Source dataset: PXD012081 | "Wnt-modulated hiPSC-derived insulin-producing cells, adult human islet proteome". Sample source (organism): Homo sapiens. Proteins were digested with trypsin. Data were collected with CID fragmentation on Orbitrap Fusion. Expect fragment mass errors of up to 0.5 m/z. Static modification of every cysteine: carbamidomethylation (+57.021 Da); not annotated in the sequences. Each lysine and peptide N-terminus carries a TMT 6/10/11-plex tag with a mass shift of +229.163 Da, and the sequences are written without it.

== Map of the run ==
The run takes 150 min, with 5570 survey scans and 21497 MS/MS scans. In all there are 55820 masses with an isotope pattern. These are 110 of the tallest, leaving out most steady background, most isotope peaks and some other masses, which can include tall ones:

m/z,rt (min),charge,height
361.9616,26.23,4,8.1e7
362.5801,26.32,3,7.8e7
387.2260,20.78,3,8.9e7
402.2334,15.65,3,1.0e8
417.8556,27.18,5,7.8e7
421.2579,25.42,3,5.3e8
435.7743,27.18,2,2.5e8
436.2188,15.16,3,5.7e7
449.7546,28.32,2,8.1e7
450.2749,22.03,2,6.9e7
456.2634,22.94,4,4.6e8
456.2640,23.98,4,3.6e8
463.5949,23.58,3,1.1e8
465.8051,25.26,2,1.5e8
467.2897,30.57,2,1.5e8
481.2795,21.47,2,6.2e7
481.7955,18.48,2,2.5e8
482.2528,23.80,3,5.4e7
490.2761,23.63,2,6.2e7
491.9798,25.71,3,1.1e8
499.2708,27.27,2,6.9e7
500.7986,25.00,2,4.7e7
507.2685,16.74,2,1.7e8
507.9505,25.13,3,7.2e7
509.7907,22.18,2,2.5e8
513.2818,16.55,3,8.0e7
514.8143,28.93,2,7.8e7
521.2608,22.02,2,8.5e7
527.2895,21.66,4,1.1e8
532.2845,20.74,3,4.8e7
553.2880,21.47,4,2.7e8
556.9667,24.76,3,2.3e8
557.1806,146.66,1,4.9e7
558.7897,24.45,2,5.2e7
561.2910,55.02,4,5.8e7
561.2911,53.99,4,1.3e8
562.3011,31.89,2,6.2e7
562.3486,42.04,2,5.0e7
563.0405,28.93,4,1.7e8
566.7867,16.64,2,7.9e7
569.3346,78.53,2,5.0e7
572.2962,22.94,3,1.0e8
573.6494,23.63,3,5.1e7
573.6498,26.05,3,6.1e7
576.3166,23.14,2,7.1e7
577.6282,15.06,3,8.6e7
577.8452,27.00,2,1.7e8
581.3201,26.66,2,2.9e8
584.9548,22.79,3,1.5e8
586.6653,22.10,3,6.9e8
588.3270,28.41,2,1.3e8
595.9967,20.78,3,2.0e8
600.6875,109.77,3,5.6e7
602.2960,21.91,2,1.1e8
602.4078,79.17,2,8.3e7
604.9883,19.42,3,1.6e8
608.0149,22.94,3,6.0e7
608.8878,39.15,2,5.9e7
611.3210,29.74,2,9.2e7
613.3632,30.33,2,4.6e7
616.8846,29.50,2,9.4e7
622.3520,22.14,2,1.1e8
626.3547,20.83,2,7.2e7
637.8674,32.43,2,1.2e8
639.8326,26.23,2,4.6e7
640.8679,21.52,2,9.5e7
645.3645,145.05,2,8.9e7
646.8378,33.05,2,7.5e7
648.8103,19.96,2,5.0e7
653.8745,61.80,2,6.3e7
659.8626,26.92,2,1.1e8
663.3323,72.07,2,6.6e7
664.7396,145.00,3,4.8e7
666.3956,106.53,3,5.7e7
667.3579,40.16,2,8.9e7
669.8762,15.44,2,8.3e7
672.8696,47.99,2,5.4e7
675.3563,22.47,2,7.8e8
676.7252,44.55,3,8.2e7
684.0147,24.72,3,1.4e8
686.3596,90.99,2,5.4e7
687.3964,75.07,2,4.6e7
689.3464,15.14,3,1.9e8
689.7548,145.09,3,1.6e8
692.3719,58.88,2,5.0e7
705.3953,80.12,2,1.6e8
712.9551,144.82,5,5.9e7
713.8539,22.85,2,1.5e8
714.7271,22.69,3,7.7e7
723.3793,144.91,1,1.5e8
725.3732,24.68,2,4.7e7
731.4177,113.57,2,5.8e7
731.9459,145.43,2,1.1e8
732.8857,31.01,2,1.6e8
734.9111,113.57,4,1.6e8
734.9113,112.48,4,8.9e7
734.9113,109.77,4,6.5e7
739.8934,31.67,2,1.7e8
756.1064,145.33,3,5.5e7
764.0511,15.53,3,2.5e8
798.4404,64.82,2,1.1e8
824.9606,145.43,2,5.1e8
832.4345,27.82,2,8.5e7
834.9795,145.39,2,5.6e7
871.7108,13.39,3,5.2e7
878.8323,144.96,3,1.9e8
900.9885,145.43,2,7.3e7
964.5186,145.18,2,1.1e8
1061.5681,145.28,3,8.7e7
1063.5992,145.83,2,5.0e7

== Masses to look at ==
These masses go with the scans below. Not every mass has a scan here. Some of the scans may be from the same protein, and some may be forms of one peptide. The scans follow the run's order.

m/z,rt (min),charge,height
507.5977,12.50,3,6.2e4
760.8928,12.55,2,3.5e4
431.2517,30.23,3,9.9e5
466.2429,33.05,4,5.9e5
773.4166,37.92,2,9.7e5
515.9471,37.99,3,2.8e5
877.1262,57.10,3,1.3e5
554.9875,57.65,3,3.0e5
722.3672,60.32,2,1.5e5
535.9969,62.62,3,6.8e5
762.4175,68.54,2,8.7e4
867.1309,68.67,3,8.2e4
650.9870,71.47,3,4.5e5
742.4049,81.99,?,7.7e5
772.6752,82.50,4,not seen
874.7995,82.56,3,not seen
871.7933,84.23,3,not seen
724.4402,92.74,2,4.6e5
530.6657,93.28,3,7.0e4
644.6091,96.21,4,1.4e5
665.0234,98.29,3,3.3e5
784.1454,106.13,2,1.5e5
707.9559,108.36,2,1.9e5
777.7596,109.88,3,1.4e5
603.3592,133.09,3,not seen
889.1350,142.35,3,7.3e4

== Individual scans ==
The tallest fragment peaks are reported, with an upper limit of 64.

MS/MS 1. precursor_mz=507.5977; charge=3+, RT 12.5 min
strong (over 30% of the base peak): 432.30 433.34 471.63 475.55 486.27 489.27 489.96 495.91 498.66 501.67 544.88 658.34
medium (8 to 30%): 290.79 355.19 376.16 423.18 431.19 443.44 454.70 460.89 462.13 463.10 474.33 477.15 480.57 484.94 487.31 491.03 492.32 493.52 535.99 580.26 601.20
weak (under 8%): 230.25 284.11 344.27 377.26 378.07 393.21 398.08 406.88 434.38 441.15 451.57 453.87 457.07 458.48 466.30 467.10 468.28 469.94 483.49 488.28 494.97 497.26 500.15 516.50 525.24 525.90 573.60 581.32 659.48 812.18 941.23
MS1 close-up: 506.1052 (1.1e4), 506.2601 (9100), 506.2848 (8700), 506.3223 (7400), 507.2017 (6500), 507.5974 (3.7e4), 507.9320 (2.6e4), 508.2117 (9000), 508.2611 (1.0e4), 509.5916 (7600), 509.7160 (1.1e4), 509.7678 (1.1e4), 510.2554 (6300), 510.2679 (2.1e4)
Peak annotations:
376.16 y(1)
433.34 y(2)
580.26 y(3)
290.79 y(3)++
355.19 y(4)++
432.30 y(6)++
460.89 y(7)++
525.24 y(8)++
344.27 b(1)
601.20 b(3)
658.34 b(4)
406.88 b(6)++
471.63 b(7)++
544.88 b(8)++
423.18 y(6)-H2O++
535.99 b(8)-H2O++
501.67 prec-H2O+++
434.38 y(2) 13C
581.32 y(3) 13C
659.48 b(4) 13C
Best match: NQEGPGEM[Oxidation]GK
Assignment confidence: 0.99
From: Polypeptide N-acetylgalactosaminyltransferase 13 (GALNT13, Q8IUC8)

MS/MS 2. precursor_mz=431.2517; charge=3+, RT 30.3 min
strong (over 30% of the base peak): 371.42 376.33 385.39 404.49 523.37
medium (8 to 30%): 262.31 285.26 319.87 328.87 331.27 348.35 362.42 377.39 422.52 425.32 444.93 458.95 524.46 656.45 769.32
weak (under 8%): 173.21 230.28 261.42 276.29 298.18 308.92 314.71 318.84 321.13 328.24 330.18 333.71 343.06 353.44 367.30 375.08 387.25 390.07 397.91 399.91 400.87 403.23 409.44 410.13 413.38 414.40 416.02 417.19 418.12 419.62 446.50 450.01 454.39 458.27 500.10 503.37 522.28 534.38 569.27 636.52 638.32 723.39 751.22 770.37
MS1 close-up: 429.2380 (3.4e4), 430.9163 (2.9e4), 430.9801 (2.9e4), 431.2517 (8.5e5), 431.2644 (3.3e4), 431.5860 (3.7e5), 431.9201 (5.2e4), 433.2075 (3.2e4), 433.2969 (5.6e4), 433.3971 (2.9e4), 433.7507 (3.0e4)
Peak annotations:
376.33 y(1)
523.37 y(2)
262.31 y(2)++
636.52 y(3)
723.39 y(4)
362.42 y(4)++
367.30 b(1)
569.27 b(3)
285.26 b(3)++
656.45 b(4)
328.87 b(4)++
769.32 b(5)
385.39 b(5)++
458.95 b(6)++
638.32 b(4)-H2O
319.87 b(4)-H2O++
425.32 prec-H2O+++
377.39 y(1) 13C
524.46 y(2) 13C
770.37 b(5) 13C
Best match: HSDSLFK
Assignment confidence: 0.99
From: Syndecan-2 (SDC2, P34741)

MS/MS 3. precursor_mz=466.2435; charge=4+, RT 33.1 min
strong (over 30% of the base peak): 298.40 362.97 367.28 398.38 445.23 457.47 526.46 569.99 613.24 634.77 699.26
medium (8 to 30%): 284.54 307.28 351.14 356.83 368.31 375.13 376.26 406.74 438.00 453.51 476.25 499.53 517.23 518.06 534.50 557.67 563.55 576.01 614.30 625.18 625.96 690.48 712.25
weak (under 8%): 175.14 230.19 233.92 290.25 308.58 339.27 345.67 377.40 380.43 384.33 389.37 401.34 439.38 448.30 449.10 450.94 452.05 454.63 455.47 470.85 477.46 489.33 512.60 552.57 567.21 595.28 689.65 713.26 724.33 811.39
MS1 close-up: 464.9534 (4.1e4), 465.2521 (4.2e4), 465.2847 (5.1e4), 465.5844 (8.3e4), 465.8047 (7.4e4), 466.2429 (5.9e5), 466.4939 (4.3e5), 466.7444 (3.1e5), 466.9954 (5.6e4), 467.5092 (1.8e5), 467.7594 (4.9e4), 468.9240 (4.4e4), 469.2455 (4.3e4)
Peak annotations:
175.14 y(1)
290.25 y(2)
476.25 y(3)
613.24 y(4)
307.28 y(4)++
712.25 y(5)
811.39 y(6)
534.50 y(8)++
569.99 y(9)++
634.77 y(10)++
699.26 y(11)++
499.53 y(12)+++
367.28 b(1)
298.40 b(3)++
724.33 b(4)
362.97 b(4)++
398.38 b(5)++
526.46 b(7)++
576.01 b(8)++
563.55 b(12)+++
448.30 b(2)-H2O
453.51 b(6)-H2O++
517.23 b(7)-H2O++
339.27 a(1)
356.83 y(5)++ or y(8)+++
625.18 b(9)++ or y(10)-H2O++
368.31 b(1) 13C
614.30 y(4) 13C
713.26 y(5) 13C
Best match: HVEEAQQVVHWDR
Assignment confidence: 0.99
From: Matrix remodeling-associated protein 8 (MXRA8, Q9BRK3)

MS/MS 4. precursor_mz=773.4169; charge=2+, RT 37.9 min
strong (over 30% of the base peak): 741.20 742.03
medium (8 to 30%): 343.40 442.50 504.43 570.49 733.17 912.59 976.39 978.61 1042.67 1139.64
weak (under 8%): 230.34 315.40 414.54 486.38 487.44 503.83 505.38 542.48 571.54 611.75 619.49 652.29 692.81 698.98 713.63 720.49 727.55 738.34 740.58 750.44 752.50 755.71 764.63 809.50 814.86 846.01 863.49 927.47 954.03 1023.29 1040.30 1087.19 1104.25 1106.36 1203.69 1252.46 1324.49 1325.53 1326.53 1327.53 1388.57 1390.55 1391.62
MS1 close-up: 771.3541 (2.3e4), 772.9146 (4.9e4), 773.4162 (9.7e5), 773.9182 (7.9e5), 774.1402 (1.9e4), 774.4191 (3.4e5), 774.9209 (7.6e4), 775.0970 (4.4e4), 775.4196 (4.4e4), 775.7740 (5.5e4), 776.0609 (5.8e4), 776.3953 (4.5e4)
Peak annotations:
504.43 y(4)
976.39 y(8)
1203.69 y(10)
343.40 b(1)
442.50 b(2)
570.49 b(3)
1042.67 b(7)
486.38 y(4)-H2O
315.40 a(1)
764.63 prec-H2O++
505.38 y(4) 13C
571.54 b(3) 13C
Best match: IVQPM[Oxidation]IDQSNR
Assignment confidence: 0.99
From: Putative homeobox protein Meis3-like 1 (MEIS3P1, A6NDR6) (or a close relative)

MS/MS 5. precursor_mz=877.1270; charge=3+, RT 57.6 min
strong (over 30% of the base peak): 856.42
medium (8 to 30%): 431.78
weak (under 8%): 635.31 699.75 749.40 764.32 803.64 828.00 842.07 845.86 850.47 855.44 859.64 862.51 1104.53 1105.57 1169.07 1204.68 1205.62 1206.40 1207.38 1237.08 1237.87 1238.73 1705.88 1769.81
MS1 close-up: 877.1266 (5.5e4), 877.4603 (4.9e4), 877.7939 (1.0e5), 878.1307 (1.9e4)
Peak annotations:
1105.57 y(5)
635.31 y(6)++
1204.68 a(8)
Best match: QM[Oxidation]EVQLEEEYEDKQK
Assignment confidence: 0.90
From: Unconventional myosin-XVIIIa (MYO18A, Q92614)

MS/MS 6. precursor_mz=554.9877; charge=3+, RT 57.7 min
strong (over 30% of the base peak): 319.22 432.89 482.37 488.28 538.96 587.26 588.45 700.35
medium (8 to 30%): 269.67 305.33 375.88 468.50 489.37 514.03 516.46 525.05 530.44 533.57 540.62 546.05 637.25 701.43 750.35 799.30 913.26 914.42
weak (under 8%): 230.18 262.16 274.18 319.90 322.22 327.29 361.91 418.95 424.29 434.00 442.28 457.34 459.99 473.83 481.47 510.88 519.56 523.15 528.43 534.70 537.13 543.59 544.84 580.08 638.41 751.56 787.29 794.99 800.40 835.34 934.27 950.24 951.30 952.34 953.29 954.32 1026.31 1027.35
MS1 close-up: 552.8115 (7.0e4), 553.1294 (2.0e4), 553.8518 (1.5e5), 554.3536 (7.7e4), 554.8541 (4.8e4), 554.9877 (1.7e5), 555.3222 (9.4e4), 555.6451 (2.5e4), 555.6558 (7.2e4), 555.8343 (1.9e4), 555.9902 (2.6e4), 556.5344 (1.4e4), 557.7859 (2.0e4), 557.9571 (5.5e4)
Peak annotations:
262.16 y(2)
488.28 y(4)
587.26 y(5)
700.35 y(6)
799.30 y(7)
913.26 y(8)
457.34 y(8)++
514.03 y(9)++
269.67 b(3)++
637.25 b(4)
319.22 b(4)++
750.35 b(5)
375.88 b(5)++
432.89 b(6)++
482.37 b(7)++
538.96 b(8)++
489.37 y(4) 13C
638.41 b(4) 13C
800.40 y(7) 13C
914.42 y(8) 13C
Best match: GHNVINVIVPESR
Assignment confidence: 0.99
From: Matrix remodeling-associated protein 8 (MXRA8, Q9BRK3)

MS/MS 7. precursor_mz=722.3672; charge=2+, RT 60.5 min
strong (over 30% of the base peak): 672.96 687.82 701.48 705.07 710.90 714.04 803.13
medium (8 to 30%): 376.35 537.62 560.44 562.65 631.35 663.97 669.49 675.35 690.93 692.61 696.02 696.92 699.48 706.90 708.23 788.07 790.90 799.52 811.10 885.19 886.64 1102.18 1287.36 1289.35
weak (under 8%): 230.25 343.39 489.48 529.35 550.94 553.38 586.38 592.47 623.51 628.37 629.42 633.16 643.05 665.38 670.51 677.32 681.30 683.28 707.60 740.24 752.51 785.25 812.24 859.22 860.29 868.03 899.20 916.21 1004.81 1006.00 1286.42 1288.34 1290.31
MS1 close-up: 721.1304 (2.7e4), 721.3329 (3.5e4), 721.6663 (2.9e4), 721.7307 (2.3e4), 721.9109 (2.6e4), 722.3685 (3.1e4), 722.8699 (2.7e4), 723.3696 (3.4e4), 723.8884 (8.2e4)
Peak annotations: none
Best match: none found

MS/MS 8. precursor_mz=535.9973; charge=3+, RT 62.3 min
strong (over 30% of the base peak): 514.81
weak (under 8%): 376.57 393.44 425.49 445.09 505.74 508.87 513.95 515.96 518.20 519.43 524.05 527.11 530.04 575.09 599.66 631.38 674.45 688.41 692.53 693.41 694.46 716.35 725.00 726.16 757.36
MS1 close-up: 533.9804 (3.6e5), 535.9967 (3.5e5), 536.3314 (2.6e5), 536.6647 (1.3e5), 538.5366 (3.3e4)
Peak annotations:
757.36 y(7)
425.49 b(3)++
Best match: M[Oxidation]KDSLVLLGR
Assignment confidence: 0.90
From: Probable cytosolic iron-sulfur protein assembly protein CIAO1 (CIAO1, O76071)

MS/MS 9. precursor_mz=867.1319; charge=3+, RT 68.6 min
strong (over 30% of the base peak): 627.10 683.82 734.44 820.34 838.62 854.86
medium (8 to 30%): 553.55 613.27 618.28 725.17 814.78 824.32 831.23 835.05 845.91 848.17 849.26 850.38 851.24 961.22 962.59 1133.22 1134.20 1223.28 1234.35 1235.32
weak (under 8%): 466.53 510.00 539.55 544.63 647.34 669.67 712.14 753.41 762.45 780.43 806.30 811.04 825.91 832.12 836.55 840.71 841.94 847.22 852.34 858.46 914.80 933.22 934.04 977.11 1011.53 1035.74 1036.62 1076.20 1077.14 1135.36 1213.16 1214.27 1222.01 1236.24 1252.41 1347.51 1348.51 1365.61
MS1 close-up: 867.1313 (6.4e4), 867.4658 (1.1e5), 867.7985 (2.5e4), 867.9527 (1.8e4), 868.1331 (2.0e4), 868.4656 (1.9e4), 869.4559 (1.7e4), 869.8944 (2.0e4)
Peak annotations:
848.17 y(8)
961.22 y(9)
1076.20 y(10)
1133.22 y(11)
1234.35 y(12)
835.05 y(16)++
553.55 b(6)++
1252.41 b(7)
627.10 b(7)++
1365.61 b(8)
683.82 b(8)++
762.45 b(10)++
820.34 b(11)++
977.11 b(14)++
1213.16 b(19)++
831.23 y(8)-NH3
1348.51 b(8)-NH3
832.12 y(8)-NH3 13C
1077.14 y(10) 13C
1134.20 y(11) 13C
1235.32 y(12) 13C
Best match: KQSESSFITGDINSSASLNR
Assignment confidence: 0.99
From: Adhesion G protein-coupled receptor L3 (ADGRL3, Q9HAR2)

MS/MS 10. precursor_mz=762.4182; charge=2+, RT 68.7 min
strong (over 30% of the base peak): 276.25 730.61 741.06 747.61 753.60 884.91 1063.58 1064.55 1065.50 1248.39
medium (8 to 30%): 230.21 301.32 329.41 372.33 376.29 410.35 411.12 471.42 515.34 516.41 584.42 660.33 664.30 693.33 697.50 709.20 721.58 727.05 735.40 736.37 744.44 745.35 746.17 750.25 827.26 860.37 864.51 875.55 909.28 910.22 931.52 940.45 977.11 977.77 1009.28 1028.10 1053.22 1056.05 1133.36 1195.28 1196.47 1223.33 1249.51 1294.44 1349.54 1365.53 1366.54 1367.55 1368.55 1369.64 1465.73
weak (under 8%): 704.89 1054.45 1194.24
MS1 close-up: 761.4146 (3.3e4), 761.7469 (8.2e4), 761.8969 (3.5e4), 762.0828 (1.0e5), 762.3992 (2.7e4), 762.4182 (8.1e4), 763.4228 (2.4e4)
Peak annotations:
276.25 y(2)
664.30 y(6)
827.26 y(7)
940.45 y(8)
301.32 b(1)
372.33 b(2)
471.42 b(3)
584.42 b(4)
697.50 b(5)
931.52 b(7)
753.60 prec-H2O++
Best match: AAVLIYASDDTR
Assignment confidence: 0.99
From: Alpha-L-iduronidase (IDUA, P35475)

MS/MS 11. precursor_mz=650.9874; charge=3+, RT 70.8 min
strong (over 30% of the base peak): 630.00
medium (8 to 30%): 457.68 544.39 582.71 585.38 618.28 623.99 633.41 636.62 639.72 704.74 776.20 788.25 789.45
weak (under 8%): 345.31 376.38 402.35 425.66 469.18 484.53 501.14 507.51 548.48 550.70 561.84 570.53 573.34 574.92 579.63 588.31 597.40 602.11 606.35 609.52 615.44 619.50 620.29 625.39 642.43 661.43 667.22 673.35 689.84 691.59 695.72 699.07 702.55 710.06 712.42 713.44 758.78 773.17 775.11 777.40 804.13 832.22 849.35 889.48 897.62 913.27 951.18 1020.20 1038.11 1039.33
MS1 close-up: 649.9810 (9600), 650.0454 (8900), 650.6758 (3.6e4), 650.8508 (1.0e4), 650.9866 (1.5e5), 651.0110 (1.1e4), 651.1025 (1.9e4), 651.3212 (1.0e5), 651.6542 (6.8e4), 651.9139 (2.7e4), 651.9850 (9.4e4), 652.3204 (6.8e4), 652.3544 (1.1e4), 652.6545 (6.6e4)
Peak annotations:
776.20 y(6)
913.27 y(7)
457.68 y(7)++
582.71 y(9)++
639.72 y(10)++
704.74 y(11)++
544.39 b(3)
673.35 b(4)
788.25 b(5)
951.18 b(6)
636.62 b(9)-H2O++
777.40 y(6) 13C
789.45 b(5) 13C
Best match: QADEDYSHDLM[Oxidation]LLR
Assignment confidence: 0.99
From: Kallikrein-1 (KLK1, P06870)

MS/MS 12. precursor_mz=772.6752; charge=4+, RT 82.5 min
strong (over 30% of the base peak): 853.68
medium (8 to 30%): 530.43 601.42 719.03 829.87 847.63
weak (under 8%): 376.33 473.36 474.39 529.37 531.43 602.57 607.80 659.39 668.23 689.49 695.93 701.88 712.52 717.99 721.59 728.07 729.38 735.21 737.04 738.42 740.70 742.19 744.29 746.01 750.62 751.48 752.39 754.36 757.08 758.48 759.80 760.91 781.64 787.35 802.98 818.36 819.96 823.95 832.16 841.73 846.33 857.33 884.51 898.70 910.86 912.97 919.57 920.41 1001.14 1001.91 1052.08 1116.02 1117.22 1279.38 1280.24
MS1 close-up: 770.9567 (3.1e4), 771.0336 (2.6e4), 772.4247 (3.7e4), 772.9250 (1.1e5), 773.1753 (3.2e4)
Peak annotations:
376.33 y(1)
530.43 y(3)
601.42 y(4)
729.38 y(5)
823.95 y(12)++
721.59 b(10)++
802.98 b(11)++
1001.91 b(14)++
1052.08 b(15)++
1116.02 b(16)++
853.68 b(19)+++
531.43 y(3) 13C
602.57 y(4) 13C
Best match: KPQTVAASSIYSM[Oxidation]YTQQQAPGK
Assignment confidence: 0.99
From: Apoptosis-stimulating of p53 protein 2 (TP53BP2, Q13625)

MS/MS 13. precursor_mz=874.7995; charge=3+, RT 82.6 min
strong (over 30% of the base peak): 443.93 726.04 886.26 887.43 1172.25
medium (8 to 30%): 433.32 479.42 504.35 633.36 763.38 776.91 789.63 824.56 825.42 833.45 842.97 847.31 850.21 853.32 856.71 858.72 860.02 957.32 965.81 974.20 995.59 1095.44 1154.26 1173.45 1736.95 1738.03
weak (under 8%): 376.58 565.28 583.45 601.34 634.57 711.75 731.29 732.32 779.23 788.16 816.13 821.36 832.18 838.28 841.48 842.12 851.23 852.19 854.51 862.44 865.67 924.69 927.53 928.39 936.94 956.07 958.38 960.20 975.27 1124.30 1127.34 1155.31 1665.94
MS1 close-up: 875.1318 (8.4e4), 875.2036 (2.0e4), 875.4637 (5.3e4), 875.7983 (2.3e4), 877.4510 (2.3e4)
Peak annotations:
433.32 y(2)
504.35 y(3)
633.36 y(4)
789.63 y(6)
886.26 y(7)
443.93 y(7)++
479.42 y(8)++
726.04 y(13)++
731.29 b(6)
788.16 b(7)
887.43 b(8)
974.20 b(9)
1172.25 b(11)
1665.94 b(16)
833.45 b(16)++
1736.95 b(17)
995.59 b(20)++
1095.44 b(22)++
936.94 b(19)-H2O++
776.91 b(15)++ or y(14)++
824.56 b(16)-H2O++ or y(15)++
860.02 b(17)-H2O++ or y(16)-NH3++
957.32 y(8) or b(9)-NH3
975.27 b(9) 13C
1173.45 b(11) 13C
1738.03 b(17) 13C
Best match: SQGGGDGVSPTPPEGLAPGVEAGK
Assignment confidence: 0.99
From: Active breakpoint cluster region-related protein (ABR, Q12979)

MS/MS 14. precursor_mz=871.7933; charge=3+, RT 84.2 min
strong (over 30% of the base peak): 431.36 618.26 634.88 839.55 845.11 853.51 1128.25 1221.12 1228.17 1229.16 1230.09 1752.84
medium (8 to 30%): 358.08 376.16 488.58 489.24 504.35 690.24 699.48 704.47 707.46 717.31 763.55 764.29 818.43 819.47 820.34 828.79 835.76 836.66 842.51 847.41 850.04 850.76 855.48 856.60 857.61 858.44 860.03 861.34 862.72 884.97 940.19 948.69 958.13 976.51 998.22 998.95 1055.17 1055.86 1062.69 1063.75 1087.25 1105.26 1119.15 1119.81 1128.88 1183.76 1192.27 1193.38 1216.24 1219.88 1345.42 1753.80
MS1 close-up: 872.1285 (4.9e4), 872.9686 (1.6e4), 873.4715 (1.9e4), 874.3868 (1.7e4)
Peak annotations:
376.16 y(1)
504.35 y(2)
861.34 y(3)
431.36 y(3)++
976.51 y(4)
634.88 y(6)++
699.48 y(7)++
764.29 y(8)++
828.79 y(9)++
884.97 y(10)++
998.95 y(12)++
1128.25 y(14)++
358.08 b(1)
489.24 b(2)
618.26 b(3)
717.31 b(4)
845.11 b(5)
1345.42 b(9)
1752.84 b(12)
1055.86 b(13)++
1119.81 b(14)++ or y(14)-H2O++
1753.80 b(12) 13C
Best match: QMEVQLEEEYEDKQK
Assignment confidence: 0.99
From: Unconventional myosin-XVIIIa (MYO18A, Q92614)

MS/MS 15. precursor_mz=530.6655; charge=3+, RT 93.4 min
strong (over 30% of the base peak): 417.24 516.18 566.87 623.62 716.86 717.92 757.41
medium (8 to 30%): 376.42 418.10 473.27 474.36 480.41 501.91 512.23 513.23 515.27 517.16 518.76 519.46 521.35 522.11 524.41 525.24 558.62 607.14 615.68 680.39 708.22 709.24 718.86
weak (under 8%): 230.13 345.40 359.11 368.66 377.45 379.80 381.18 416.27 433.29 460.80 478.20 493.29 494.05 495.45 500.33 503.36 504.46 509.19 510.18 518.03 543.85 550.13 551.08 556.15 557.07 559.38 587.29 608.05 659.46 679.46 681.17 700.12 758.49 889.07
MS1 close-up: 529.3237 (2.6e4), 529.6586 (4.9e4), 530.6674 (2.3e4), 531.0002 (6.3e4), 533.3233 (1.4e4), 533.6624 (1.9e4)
Peak annotations:
757.41 y(7)
615.68 y(9)++
417.24 b(3)++
566.87 b(6)++
623.62 b(7)++
680.39 b(8)++
758.49 y(7) 13C
Best match: MKDSLVLLGR
Assignment confidence: 0.99
From: Probable cytosolic iron-sulfur protein assembly protein CIAO1 (CIAO1, O76071)

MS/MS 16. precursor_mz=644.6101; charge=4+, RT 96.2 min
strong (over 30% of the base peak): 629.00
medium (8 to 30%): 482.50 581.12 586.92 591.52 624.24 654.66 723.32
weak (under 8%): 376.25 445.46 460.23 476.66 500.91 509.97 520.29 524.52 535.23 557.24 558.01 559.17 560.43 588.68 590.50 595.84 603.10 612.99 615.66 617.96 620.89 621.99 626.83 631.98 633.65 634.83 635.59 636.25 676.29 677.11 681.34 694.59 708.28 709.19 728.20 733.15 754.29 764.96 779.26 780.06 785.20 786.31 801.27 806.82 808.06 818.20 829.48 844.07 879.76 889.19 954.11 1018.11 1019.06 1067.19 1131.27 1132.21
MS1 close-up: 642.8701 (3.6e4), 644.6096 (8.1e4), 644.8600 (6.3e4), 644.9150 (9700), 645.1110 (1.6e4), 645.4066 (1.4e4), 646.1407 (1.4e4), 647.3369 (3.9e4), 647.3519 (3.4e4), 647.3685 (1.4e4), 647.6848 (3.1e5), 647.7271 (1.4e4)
Peak annotations:
654.66 y(7)++
723.32 y(8)++
482.50 y(8)+++
779.26 y(9)++
844.07 y(10)++
586.92 y(11)+++
535.23 b(3)
818.20 b(6)
1018.11 b(8)
1131.27 b(9)
634.83 b(10)++
708.28 b(11)++
764.96 b(12)++
786.31 y(3)-H2O
581.12 y(6)++ or y(11)-NH3+++
1019.06 b(8) 13C
1132.21 b(9) 13C
Best match: GM[Oxidation]TPGEAEIHFLENAKK
Assignment confidence: 0.99
From: Band 4.1-like protein 1 (EPB41L1, Q9H4G0)

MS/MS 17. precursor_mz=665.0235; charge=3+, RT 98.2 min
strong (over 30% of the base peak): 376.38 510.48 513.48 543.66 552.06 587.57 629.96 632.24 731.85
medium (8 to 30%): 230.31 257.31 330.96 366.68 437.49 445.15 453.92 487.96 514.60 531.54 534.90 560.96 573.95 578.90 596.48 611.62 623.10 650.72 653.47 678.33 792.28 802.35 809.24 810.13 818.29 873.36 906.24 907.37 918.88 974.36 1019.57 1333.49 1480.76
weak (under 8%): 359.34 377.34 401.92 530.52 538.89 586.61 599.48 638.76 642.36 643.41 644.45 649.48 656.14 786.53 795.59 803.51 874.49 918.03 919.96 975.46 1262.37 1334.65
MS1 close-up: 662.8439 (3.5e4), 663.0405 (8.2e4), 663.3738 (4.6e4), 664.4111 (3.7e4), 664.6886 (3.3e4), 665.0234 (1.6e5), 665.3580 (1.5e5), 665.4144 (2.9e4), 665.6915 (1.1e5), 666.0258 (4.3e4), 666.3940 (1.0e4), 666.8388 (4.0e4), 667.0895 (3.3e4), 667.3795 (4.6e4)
Peak annotations:
376.38 y(1)
513.48 y(2)
257.31 y(2)++
802.35 y(5)
401.92 y(5)++
873.36 y(6)
437.49 y(6)++
974.36 y(7)
487.96 y(7)++
731.85 y(11)++
818.29 y(13)++
678.33 b(4)
792.28 b(5)
906.24 b(6)
453.92 b(6)++
1019.57 b(7)
510.48 b(7)++
560.96 b(8)++
596.48 b(9)++
1262.37 b(10)
632.24 b(10)++
1333.49 b(11)
1480.76 b(12)
642.36 y(3)-H2O
643.41 y(3)-NH3
649.48 y(10)-H2O++
552.06 b(8)-H2O++
587.57 b(9)-H2O++
809.24 b(13)++ or y(13)-H2O++
377.34 y(1) 13C
514.60 y(2) 13C
803.51 y(5) 13C
874.49 y(6) 13C
907.37 b(6) 13C
975.46 y(7) 13C
1334.65 b(11) 13C
Best match: EGDFNNLTAAAFHK
Assignment confidence: 0.99
From: Periodic tryptophan protein 2 homolog (PWP2, Q15269)

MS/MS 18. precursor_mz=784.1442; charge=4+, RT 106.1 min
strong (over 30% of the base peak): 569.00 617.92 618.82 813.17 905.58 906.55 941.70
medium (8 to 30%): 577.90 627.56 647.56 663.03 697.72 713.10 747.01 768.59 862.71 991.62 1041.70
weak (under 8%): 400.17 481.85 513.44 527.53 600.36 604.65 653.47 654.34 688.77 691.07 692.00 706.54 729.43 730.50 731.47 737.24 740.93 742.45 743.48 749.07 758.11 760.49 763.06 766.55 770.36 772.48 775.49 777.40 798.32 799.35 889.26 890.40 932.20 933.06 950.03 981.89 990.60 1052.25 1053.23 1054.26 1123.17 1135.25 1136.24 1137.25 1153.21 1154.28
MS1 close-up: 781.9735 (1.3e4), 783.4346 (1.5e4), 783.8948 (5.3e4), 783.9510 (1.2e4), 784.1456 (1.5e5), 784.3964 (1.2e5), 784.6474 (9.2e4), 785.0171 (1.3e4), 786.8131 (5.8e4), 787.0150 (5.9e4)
Peak annotations:
647.56 y(10)++
713.10 y(11)++
777.40 y(12)++
813.17 y(13)++
862.71 y(14)++
941.70 y(16)++
1041.70 y(18)++
1123.17 y(19)++
513.44 b(3)
600.36 b(4)
729.43 b(5)
772.48 y(6)-H2O
768.59 y(12)-H2O++
Best match: VALSECYTVASVAEMPQN[Deamidated]YRPHPQR
Assignment confidence: 0.55
Other contenders: VALSECYTVASVAEMPQ[Deamidated]NYRPHPQR, 0.25; VALSECYTVASVAEMPQNYRPHPQ[Deamidated]R, 0.15
From: E3 ubiquitin/ISG15 ligase TRIM25 (TRIM25, Q14258)

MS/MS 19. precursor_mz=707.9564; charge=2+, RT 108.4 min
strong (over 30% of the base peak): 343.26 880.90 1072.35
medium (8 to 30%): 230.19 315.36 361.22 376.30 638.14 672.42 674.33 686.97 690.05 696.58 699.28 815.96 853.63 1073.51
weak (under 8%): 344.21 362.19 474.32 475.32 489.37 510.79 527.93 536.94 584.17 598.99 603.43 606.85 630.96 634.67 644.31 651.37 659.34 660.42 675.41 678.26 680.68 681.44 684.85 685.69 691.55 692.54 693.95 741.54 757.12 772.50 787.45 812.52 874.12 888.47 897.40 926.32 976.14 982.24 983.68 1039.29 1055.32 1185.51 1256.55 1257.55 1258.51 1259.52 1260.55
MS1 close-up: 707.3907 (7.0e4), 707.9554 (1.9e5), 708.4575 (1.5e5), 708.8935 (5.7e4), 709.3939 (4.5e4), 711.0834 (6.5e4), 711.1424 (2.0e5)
Peak annotations:
376.30 y(1)
489.37 y(2)
603.43 y(3)
674.33 y(4)
787.45 y(5)
536.94 y(8)++
343.26 b(1)
741.54 b(5)
812.52 b(6)
315.36 a(1)
699.28 prec-H2O++
675.41 y(4) 13C
Best match: IPSTLANLK
Assignment confidence: 0.99
From: DNA transposase THAP9 (THAP9, Q9H5L6)

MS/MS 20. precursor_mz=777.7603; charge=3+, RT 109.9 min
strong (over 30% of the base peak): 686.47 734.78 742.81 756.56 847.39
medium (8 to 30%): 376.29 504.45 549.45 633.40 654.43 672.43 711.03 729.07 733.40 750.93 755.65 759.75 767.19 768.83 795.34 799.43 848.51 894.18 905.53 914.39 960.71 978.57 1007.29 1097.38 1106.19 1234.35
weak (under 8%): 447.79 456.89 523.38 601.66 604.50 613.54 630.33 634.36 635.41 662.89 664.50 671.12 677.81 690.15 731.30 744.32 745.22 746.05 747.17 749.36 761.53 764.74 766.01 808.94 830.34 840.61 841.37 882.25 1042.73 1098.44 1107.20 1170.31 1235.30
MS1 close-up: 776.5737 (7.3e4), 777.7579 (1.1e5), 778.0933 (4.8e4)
Peak annotations:
376.29 y(1)
504.45 y(2)
633.40 y(3)
847.39 y(5)
960.71 y(6)
549.45 y(7)++
613.54 y(8)++
662.89 y(9)++
768.83 y(11)++
795.34 b(5)
686.47 b(10)++
742.81 b(11)++
799.43 b(12)++
914.39 b(14)++
978.57 b(15)++
905.53 b(14)-H2O++
734.78 y(4) or b(11)-NH3++
634.36 y(3) 13C
848.51 y(5) 13C
Best match: DSM[Oxidation]TDVIVQHLITEQK
Assignment confidence: 0.99
From: Intraflagellar transport protein 122 homolog (IFT122, Q9HBG6)

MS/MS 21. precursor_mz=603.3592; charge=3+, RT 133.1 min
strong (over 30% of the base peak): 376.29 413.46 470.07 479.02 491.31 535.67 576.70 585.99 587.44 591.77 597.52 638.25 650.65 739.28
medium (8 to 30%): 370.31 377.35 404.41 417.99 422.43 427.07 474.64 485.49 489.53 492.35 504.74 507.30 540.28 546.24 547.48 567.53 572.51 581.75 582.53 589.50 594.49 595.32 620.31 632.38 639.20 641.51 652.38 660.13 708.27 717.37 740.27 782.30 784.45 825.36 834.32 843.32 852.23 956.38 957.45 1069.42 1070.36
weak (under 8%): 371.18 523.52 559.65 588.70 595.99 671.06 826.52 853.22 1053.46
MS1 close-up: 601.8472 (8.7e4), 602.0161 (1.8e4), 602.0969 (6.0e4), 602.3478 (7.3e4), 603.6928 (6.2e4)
Peak annotations:
376.29 y(1)
491.31 y(2)
638.25 y(3)
739.28 y(4)
370.31 y(4)++
852.23 y(5)
641.51 b(4)
843.32 b(6)
422.43 b(6)++
956.38 b(7)
479.02 b(7)++
1069.42 b(8)
535.67 b(8)++
585.99 b(9)++
834.32 y(5)-H2O
413.46 b(6)-H2O++
576.70 b(9)-H2O++
620.31 y(3)-H2O or y(9)++
597.52 prec-H2O+++
377.35 y(1) 13C
492.35 y(2) 13C
639.20 y(3) 13C
740.27 y(4) 13C
853.22 y(5) 13C
957.45 b(7) 13C
Best match: IVQATTLLTM[Oxidation]DK
Assignment confidence: 0.99
From: Afadin (AFDN, P55196)

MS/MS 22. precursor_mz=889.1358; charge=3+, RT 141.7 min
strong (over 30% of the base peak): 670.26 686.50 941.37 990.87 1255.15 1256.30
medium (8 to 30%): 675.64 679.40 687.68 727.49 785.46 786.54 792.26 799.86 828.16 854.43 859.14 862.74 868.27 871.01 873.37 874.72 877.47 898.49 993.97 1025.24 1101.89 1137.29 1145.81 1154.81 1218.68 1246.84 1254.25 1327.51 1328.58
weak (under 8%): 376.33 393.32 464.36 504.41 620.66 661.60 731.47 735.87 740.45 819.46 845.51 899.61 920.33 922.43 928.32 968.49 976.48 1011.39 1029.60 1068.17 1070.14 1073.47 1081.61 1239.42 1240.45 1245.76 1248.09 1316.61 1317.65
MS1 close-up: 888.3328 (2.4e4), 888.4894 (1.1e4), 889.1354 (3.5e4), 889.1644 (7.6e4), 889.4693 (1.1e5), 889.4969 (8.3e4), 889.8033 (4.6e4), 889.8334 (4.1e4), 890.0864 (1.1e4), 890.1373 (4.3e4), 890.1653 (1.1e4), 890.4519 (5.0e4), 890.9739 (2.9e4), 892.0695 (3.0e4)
Peak annotations: none
Best match: no reliable match

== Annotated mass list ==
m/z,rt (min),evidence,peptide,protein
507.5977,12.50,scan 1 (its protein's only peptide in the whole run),NQEGPGEM[Oxidation]GK,GALNT13 (rests on one peptide)
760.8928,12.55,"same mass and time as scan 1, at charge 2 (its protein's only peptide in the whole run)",NQEGPGEM[Oxidation]GK,GALNT13 (rests on one peptide)
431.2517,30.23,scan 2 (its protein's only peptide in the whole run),HSDSLFK,SDC2 (rests on one peptide)
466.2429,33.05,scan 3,HVEEAQQVVHWDR,MXRA8
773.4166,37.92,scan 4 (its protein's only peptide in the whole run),IVQPM[Oxidation]IDQSNR,MEIS3P1 (or a close relative) (rests on one peptide)
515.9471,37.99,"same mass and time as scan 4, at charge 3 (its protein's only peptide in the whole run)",IVQPM[Oxidation]IDQSNR,MEIS3P1 (or a close relative) (rests on one peptide)
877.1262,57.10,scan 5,QM[Oxidation]EVQLEEEYEDKQK,MYO18A
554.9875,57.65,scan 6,GHNVINVIVPESR,MXRA8
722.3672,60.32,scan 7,unlabelled,-
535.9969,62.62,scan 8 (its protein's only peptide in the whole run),M[Oxidation]KDSLVLLGR,CIAO1 (rests on one peptide)
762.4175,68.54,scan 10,AAVLIYASDDTR,IDUA
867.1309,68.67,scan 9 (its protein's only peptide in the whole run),KQSESSFITGDINSSASLNR,ADGRL3 (rests on one peptide)
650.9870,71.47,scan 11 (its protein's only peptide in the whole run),QADEDYSHDLM[Oxidation]LLR,KLK1 (rests on one peptide)
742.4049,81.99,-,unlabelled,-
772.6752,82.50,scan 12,KPQTVAASSIYSM[Oxidation]YTQQQAPGK,TP53BP2
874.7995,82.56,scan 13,SQGGGDGVSPTPPEGLAPGVEAGK,ABR
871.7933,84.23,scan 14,QMEVQLEEEYEDKQK,MYO18A
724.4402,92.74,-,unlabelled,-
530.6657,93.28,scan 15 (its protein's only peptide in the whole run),MKDSLVLLGR,CIAO1 (rests on one peptide)
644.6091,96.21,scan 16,GM[Oxidation]TPGEAEIHFLENAKK,EPB41L1
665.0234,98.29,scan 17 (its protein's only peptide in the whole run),EGDFNNLTAAAFHK,PWP2 (rests on one peptide)
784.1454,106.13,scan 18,VALSECYTVASVAEMPQN[Deamidated]YRPHPQR (site uncertain),TRIM25
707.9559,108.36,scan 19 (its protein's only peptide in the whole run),IPSTLANLK,THAP9 (rests on one peptide)
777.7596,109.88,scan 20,DSM[Oxidation]TDVIVQHLITEQK,IFT122
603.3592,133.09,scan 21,IVQATTLLTM[Oxidation]DK,AFDN
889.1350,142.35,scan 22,unlabelled,-

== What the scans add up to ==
- Scans 3 and 6: 2 peptides of Matrix remodeling-associated protein 8 (MXRA8, Q9BRK3). These scans cover residues 197-209 and 323-335 of its 442 residues.